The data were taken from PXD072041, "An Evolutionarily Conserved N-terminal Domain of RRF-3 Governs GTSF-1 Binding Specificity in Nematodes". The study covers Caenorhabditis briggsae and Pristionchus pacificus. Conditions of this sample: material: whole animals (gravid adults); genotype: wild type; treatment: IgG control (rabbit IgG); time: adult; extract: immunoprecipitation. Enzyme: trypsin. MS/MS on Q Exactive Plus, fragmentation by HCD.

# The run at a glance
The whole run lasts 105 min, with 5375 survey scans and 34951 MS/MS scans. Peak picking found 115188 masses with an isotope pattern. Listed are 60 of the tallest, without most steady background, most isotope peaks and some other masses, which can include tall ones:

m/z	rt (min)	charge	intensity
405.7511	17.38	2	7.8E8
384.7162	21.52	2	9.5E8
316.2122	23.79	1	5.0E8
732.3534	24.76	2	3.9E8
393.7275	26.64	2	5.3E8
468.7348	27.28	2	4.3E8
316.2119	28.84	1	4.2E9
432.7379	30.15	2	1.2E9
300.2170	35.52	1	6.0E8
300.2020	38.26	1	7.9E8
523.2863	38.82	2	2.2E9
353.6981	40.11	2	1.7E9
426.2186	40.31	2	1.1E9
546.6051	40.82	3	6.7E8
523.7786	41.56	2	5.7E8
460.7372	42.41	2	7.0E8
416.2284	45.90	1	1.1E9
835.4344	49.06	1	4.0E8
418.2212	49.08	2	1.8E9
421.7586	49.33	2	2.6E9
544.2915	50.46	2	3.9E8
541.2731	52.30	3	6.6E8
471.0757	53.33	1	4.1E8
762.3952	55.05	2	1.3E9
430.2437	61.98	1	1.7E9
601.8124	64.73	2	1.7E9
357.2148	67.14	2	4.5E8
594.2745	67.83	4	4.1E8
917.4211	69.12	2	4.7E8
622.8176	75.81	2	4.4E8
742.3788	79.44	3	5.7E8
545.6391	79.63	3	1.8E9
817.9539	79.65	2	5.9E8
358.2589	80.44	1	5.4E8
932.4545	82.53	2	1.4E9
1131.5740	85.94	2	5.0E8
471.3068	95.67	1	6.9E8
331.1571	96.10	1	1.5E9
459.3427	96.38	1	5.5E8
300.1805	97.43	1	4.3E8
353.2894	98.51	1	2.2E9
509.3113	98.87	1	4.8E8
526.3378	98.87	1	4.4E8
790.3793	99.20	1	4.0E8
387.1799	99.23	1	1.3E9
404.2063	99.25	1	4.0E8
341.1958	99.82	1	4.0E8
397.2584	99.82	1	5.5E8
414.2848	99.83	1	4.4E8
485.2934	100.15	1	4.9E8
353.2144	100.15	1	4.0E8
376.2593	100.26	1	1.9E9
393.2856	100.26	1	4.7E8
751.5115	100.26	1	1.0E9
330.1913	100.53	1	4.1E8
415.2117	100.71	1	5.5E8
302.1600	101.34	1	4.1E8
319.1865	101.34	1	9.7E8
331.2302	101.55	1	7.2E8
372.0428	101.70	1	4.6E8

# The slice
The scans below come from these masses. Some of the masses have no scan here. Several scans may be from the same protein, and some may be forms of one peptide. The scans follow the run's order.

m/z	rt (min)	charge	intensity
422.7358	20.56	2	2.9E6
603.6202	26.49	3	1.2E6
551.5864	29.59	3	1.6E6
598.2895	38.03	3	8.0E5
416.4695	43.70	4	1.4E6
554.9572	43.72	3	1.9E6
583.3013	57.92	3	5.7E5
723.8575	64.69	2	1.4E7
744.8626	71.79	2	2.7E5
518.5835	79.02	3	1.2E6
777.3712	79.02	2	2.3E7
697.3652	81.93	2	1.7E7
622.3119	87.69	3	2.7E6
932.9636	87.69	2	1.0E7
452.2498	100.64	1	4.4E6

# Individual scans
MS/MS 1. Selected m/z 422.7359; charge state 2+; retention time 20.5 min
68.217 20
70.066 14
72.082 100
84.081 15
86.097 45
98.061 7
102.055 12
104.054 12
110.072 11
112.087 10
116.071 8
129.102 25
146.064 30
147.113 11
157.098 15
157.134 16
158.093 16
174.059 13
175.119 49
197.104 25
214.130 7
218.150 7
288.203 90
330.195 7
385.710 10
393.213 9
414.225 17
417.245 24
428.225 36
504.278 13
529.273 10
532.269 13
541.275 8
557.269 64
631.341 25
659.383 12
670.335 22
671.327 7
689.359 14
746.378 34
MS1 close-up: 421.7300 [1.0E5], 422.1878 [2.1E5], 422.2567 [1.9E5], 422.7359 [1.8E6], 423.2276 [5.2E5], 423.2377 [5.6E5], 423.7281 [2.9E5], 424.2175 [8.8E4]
Candidates, best first:
1. GRVDELR (0.98)
Source protein: Uncharacterized protein (WBGene00104946, A0A8R1YFW3, Pristionchus pacificus)
Peak annotations: 175.119 is y1, 288.203 is y2, 417.245 is y3, 532.269 is y4, 631.341 is y5, 214.130 is b2, 428.225 is b4, 557.269 is b5, 158.093 is y1-NH3, 385.710 is y6-NH3++, 197.104 is b2-NH3, 529.273 is a5, 414.225 is precursor-NH3++, 72.082 is immonium V, 86.097 is immonium L/I, 102.055 is immonium E, 112.087 is immonium R-NH3

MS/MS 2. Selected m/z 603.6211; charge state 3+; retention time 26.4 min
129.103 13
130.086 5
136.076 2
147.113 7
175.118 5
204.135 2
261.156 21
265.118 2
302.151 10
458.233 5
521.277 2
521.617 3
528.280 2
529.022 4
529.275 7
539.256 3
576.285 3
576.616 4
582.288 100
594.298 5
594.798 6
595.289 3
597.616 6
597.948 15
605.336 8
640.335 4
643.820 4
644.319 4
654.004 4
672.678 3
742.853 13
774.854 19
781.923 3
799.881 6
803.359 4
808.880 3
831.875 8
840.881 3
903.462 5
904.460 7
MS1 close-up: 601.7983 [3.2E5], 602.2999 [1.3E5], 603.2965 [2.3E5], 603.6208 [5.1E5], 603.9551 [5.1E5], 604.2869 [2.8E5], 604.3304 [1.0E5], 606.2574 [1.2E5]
Candidates, best first:
1. RLEESSGRLEEM[+15.9949]DGGK (0.90)
Source protein: Uncharacterized protein (WBGene00104946, A0A8R1YFW3, Pristionchus pacificus)
Peak annotations: 147.113 is y1, 204.135 is y2, 261.156 is y3, 528.280 is b4, 458.233 is b8++, 643.820 is b11++, 774.854 is b13++, 803.359 is b14++, 831.875 is b15++, 129.103 is y1-H2O, 130.086 is y1-NH3, 582.288 is precursor-CH4SO+++, 597.616 is precursor-H2O+++, 597.948 is precursor-NH3+++, 644.319 is b11++ 13C

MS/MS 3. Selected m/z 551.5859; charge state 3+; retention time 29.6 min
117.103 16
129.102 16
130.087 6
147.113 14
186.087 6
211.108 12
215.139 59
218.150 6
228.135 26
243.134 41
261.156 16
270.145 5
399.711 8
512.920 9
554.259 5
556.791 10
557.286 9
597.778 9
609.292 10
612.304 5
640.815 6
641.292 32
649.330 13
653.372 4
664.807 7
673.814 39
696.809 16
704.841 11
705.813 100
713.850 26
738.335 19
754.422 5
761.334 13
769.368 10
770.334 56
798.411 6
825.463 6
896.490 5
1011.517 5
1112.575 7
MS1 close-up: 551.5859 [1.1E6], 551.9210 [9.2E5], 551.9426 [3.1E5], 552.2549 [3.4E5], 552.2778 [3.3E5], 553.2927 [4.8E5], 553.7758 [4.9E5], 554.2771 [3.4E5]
Compared with scan 2, this peptide measures about 156.11 Da lighter. The peaks in common include that scan's y1 and y3. Moved by the same mass, divided by the ion's charge: scan 2's b13++ to 696.809 (b12++ here).
Candidates, best first:
1. LEESSGRLEEM[+15.9949]DGGK (0.99)
Source protein: Uncharacterized protein (WBGene00104946, A0A8R1YFW3, Pristionchus pacificus)
Peak annotations: 147.113 is y1, 261.156 is y3, 554.259 is y10++, 597.778 is y11++, 641.292 is y12++, 705.813 is y13++, 770.334 is y14++, 243.134 is b2, 696.809 is b12++, 129.102 is y1-H2O, 130.087 is y1-NH3, 609.292 is y12-CH4SO++, 673.814 is y13-CH4SO++, 738.335 is y14-CH4SO++, 761.334 is y14-H2O++, 215.139 is a2
Likely co-fragmented peptide: VQEGQTDAATHNALAK (3+), giving 218.150 is y2, 228.135 is b2, 653.372 is y6, 754.422 is y7, 825.463 is y8, 896.490 is y9, 1011.517 is y10, 1112.575 is y11

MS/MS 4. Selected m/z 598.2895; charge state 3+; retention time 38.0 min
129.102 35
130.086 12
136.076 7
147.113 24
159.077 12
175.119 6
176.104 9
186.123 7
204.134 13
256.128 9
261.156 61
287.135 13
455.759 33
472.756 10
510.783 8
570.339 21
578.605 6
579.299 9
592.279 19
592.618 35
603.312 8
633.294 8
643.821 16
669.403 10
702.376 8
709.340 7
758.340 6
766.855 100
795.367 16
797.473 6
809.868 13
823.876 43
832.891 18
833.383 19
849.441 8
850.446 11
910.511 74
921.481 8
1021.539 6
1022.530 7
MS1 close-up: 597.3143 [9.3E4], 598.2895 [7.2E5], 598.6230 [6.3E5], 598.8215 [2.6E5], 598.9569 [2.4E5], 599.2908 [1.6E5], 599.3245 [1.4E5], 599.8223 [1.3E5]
Against scan 2, this peptide measures about 15.99 Da lighter. Recurring here: that scan's b11++, y1, y2 and y3. Shifted by that mass, divided by the ion's charge: that scan's b13++ to 766.855, b14++ to 795.367, b15++ to 823.876.
Candidates, best first:
1. RLEESSGRLEEMDGGK (0.90)
Source protein: Uncharacterized protein (WBGene00104946, A0A8R1YFW3, Pristionchus pacificus)
Peak annotations: 147.113 is y1, 204.134 is y2, 261.156 is y3, 633.294 is y12++, 579.299 is b10++, 643.821 is b11++, 709.340 is b12++, 766.855 is b13++, 795.367 is b14++, 823.876 is b15++, 129.102 is y1-H2O, 130.086 is y1-NH3, 186.123 is y2-H2O, 809.868 is y15-H2O++, 256.128 is b4-NH3++, 758.340 is b13-NH3++, 592.279 is precursor-H2O+++, 592.618 is precursor-NH3+++

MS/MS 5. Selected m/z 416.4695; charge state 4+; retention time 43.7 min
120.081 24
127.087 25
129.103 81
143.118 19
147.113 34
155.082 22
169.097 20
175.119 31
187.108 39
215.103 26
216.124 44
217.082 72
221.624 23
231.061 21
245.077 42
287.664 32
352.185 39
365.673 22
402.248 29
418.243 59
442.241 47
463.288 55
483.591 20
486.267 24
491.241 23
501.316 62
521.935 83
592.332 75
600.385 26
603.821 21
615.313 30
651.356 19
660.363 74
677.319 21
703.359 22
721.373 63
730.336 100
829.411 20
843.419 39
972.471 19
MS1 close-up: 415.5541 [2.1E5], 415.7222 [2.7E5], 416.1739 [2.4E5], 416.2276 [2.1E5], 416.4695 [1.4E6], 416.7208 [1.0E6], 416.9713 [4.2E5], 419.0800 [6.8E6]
Candidates, best first:
1. VDELRTDIEESTKK (0.99)
Source protein: Uncharacterized protein (WBGene00104946, A0A8R1YFW3, Pristionchus pacificus)
Peak annotations: 147.113 is y1, 463.288 is y4, 592.332 is y5, 721.373 is y6, 603.821 is y10++, 660.363 is y11++, 483.591 is y12+++, 521.935 is y13+++, 215.103 is b2, 829.411 is b7, 129.103 is y1-H2O, 287.664 is y5-H2O++, 703.359 is y6-H2O, 352.185 is y6-H2O++, 651.356 is y11-H2O++, 187.108 is a2, 217.082 is int(TD), 245.077 is int(DE), 486.267 is int(LRTD)

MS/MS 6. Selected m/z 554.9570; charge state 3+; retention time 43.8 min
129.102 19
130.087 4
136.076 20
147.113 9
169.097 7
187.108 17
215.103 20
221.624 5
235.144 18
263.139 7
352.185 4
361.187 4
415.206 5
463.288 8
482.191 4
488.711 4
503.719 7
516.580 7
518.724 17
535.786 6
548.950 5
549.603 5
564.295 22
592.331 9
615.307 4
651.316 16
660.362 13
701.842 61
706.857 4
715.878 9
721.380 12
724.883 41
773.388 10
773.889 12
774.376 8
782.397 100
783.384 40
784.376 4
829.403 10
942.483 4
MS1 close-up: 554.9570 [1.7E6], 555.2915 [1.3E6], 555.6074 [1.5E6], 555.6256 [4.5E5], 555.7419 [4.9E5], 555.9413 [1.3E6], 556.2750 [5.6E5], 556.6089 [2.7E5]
The same neutral mass as scan 5, in a different charge state and at about the same time. Recurring here: that scan's b2, b7, y1, y4, y5, y6 and y11++.
Candidates, best first:
1. VDELRTDIEESTKK (0.99)
Source protein: Uncharacterized protein (WBGene00104946, A0A8R1YFW3, Pristionchus pacificus)
Peak annotations: 147.113 is y1, 463.288 is y4, 592.331 is y5, 721.380 is y6, 361.187 is y6++, 660.362 is y11++, 724.883 is y12++, 782.397 is y13++, 215.103 is b2, 829.403 is b7, 415.206 is b7++, 942.483 is b8, 129.102 is y1-H2O, 130.087 is y1-NH3, 352.185 is y6-H2O++, 715.878 is y12-H2O++, 773.388 is y13-H2O++, 773.889 is y13-NH3++, 187.108 is a2, 548.950 is precursor-H2O+++

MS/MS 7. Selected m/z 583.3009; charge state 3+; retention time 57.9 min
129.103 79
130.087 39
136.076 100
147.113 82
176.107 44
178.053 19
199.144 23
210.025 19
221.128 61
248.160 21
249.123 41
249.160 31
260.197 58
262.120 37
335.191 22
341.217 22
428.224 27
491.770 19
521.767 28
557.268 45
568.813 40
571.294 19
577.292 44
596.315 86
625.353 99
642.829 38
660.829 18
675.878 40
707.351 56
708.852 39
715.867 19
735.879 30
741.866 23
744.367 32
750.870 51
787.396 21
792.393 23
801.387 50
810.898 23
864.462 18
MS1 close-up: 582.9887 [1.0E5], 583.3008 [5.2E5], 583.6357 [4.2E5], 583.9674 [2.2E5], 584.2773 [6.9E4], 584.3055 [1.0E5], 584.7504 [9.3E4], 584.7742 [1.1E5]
Candidates, best first:
1. GRVDELRTDIEESTK (0.99)
Source protein: Uncharacterized protein (WBGene00104946, A0A8R1YFW3, Pristionchus pacificus)
Peak annotations: 147.113 is y1, 248.160 is y2, 335.191 is y3, 596.315 is y10++, 660.829 is y11++, 428.224 is b4, 557.268 is b5, 521.767 is b9++, 642.829 is b11++, 707.351 is b12++, 750.870 is b13++, 801.387 is b14++, 129.103 is y1-H2O, 130.087 is y1-NH3, 741.866 is b13-H2O++, 792.393 is b14-H2O++, 577.292 is precursor-H2O+++

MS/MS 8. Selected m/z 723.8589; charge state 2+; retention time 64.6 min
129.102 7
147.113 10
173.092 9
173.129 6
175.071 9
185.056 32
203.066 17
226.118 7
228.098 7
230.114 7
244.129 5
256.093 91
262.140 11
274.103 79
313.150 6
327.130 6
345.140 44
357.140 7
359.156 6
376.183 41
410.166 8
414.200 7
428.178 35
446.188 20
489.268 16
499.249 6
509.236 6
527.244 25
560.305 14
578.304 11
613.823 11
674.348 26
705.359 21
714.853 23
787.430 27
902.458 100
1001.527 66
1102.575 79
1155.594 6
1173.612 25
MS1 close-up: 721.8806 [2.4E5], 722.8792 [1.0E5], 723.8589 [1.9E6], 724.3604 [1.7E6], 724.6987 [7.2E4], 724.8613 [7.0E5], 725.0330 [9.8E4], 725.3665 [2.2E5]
Candidates, best first:
1. DSAATVDLNAINDK (0.99)
Source protein: Uncharacterized protein (WBGene00104946, A0A8R1YFW3, Pristionchus pacificus)
Peak annotations: 147.113 is y1, 262.140 is y2, 376.183 is y3, 489.268 is y4, 560.305 is y5, 674.348 is y6, 787.430 is y7, 902.458 is y8, 1001.527 is y9, 1102.575 is y10, 1173.612 is y11, 203.066 is b2, 274.103 is b3, 345.140 is b4, 446.188 is b5, 129.102 is y1-H2O, 244.129 is y2-H2O, 359.156 is y3-NH3, 1155.594 is y11-H2O, 578.304 is y11-H2O++, 613.823 is y12-H2O++, 185.056 is b2-H2O, 256.093 is b3-H2O, 327.130 is b4-H2O, 428.178 is b5-H2O, 527.244 is b6-H2O, 175.071 is a2, 714.853 is precursor-H2O++, 173.092 is int(AT), 230.114 is int(SAA), 414.200 is int(DLNA)

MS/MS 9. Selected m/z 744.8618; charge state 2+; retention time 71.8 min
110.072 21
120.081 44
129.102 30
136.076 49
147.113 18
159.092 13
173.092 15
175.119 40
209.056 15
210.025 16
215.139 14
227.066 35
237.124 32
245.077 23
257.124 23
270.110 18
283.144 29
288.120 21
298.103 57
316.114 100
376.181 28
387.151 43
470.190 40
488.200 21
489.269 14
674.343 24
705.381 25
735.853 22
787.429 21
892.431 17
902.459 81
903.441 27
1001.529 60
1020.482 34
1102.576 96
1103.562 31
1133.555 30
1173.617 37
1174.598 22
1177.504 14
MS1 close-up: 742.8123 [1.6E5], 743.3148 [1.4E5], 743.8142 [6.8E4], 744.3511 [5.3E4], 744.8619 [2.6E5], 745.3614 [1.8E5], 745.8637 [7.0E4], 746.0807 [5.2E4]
Compared with scan 8, the neutral mass is about 42.01 Da heavier. Shared peaks include scan 8's y3, y4, y6, y7, y8, y9, y10 and y11. Moved by the same mass: scan 8's b2 to 245.077, b3 to 316.114, b4 to 387.151, b5 to 488.200.
Candidates, best first:
1. [+42.0106]-DSAATVDLNAINDK (0.85)
Source protein: Uncharacterized protein (WBGene00104946, A0A8R1YFW3, Pristionchus pacificus)
Peak annotations: 147.113 is y1, 376.181 is y3, 489.269 is y4, 674.343 is y6, 787.429 is y7, 902.459 is y8, 1001.529 is y9, 1102.576 is y10, 1173.617 is y11, 245.077 is b2, 316.114 is b3, 387.151 is b4, 488.200 is b5, 129.102 is y1-H2O, 227.066 is b2-H2O, 298.103 is b3-H2O, 470.190 is b5-H2O, 288.120 is a3, 735.853 is precursor-H2O++, 173.092 is int(AT)

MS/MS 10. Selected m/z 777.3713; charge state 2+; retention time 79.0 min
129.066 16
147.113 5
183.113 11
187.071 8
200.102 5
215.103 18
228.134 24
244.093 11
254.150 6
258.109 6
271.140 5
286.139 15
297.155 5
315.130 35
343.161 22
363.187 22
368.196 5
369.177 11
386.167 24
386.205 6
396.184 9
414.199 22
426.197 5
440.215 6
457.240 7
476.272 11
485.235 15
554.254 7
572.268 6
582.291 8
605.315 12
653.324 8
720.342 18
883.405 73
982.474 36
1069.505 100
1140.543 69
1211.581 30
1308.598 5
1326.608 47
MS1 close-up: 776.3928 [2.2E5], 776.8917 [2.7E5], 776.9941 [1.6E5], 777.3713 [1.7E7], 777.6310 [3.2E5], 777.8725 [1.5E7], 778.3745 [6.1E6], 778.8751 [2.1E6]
Candidates, best first:
1. GAVDAASVYDELSEK (0.99)
Source protein: Uncharacterized protein (WBGene00104946, A0A8R1YFW3, Pristionchus pacificus)
Peak annotations: 147.113 is y1, 363.187 is y3, 476.272 is y4, 605.315 is y5, 720.342 is y6, 883.405 is y7, 982.474 is y8, 1069.505 is y9, 1140.543 is y10, 1211.581 is y11, 1326.608 is y12, 129.066 is b2, 228.134 is b3, 343.161 is b4, 414.199 is b5, 485.235 is b6, 572.268 is b7, 1308.598 is y12-H2O, 396.184 is b5-H2O, 554.254 is b7-H2O, 653.324 is b8-H2O, 386.205 is a5, 457.240 is a6, 187.071 is int(DA), 215.103 is int(VD), 258.109 is int(DAA), 286.139 is int(AVD)

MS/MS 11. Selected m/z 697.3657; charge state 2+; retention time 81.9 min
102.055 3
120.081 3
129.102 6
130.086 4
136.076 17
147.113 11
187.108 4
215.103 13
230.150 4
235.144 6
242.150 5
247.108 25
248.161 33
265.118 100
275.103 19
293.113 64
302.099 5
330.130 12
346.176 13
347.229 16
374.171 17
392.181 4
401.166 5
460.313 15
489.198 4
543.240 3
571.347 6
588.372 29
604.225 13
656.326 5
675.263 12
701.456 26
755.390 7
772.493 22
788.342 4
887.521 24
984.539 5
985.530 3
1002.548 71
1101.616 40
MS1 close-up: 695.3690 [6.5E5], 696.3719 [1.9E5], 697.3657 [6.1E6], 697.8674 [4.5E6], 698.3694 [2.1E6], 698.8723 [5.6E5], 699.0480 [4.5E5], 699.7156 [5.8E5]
Candidates, best first:
1. EYVDDAIQLVTK (0.99)
Source protein: Uncharacterized protein (WBGene00104946, A0A8R1YFW3, Pristionchus pacificus)
Peak annotations: 147.113 is y1, 248.161 is y2, 347.229 is y3, 460.313 is y4, 588.372 is y5, 701.456 is y6, 772.493 is y7, 887.521 is y8, 1002.548 is y9, 1101.616 is y10, 293.113 is b2, 392.181 is b3, 129.102 is y1-H2O, 130.086 is y1-NH3, 230.150 is y2-H2O, 571.347 is y5-NH3, 984.539 is y9-H2O, 985.530 is y9-NH3, 275.103 is b2-H2O, 374.171 is b3-H2O, 489.198 is b4-H2O, 604.225 is b5-H2O, 675.263 is b6-H2O, 788.342 is b7-H2O, 102.055 is a1, 265.118 is a2, 187.108 is int(VD-CO), 215.103 is int(VD), 242.150 is int(IQ), 302.099 is int(DDA), 330.130 is int(VDD), 401.166 is int(VDDA), 136.076 is immonium Y

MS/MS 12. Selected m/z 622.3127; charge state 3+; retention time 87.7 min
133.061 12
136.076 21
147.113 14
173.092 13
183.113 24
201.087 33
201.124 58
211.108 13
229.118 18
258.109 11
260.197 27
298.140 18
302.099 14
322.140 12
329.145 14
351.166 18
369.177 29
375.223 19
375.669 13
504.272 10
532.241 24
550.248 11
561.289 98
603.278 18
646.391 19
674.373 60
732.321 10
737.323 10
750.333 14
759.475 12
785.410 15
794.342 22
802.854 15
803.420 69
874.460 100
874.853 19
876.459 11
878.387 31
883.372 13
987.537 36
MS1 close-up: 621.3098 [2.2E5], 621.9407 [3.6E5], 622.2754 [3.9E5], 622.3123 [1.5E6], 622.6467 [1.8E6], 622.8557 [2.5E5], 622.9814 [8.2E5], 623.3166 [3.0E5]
Candidates, best first:
1. EVSAYAEQLAELGEDLK (0.99)
Source protein: Uncharacterized protein (WBGene00104946, A0A8R1YFW3, Pristionchus pacificus)
Peak annotations: 147.113 is y1, 260.197 is y2, 375.223 is y3, 504.272 is y4, 561.289 is y5, 674.373 is y6, 803.420 is y7, 874.460 is y8, 987.537 is y9, 229.118 is b2, 550.248 is b5, 750.333 is b7, 878.387 is b8, 785.410 is y7-H2O, 211.108 is b2-H2O, 298.140 is b3-H2O, 369.177 is b4-H2O, 532.241 is b5-H2O, 603.278 is b6-H2O, 732.321 is b7-H2O, 201.124 is a2, 173.092 is int(AE-CO), 201.087 is int(AE), 258.109 is int(EQ), 302.099 is int(GED), 322.140 is int(SAY), 329.145 is int(AEQ), 136.076 is immonium Y

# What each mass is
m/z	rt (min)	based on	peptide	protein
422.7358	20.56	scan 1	GRVDELR	Uncharacterized protein (A0A8R1YFW3)
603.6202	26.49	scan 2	RLEESSGRLEEM[+15.9949]DGGK	Uncharacterized protein (A0A8R1YFW3)
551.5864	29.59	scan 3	LEESSGRLEEM[+15.9949]DGGK	Uncharacterized protein (A0A8R1YFW3)
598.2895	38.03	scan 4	RLEESSGRLEEMDGGK	Uncharacterized protein (A0A8R1YFW3)
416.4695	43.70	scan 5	VDELRTDIEESTKK	Uncharacterized protein (A0A8R1YFW3)
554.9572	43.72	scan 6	VDELRTDIEESTKK	Uncharacterized protein (A0A8R1YFW3)
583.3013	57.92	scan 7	GRVDELRTDIEESTK	Uncharacterized protein (A0A8R1YFW3)
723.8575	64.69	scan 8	DSAATVDLNAINDK	Uncharacterized protein (A0A8R1YFW3)
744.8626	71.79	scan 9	[+42.0106]-DSAATVDLNAINDK	Uncharacterized protein (A0A8R1YFW3)
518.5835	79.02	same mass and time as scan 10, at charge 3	GAVDAASVYDELSEK	Uncharacterized protein (A0A8R1YFW3)
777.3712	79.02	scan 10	GAVDAASVYDELSEK	Uncharacterized protein (A0A8R1YFW3)
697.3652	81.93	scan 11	EYVDDAIQLVTK	Uncharacterized protein (A0A8R1YFW3)
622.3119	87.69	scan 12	EVSAYAEQLAELGEDLK	Uncharacterized protein (A0A8R1YFW3)
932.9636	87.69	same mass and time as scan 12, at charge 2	EVSAYAEQLAELGEDLK	Uncharacterized protein (A0A8R1YFW3)
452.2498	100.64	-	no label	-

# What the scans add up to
- Scans 1, 2, 3, 4, 5, 6, 7, 8, 9, 10, 11 and 12: 9 peptides of Uncharacterized protein (WBGene00104946, A0A8R1YFW3, Pristionchus pacificus). These scans cover residues 2282-2297, 2335-2346, 2393-2409, 2437-2450, 2474-2488 and 2508-2523 of its 3682 residues.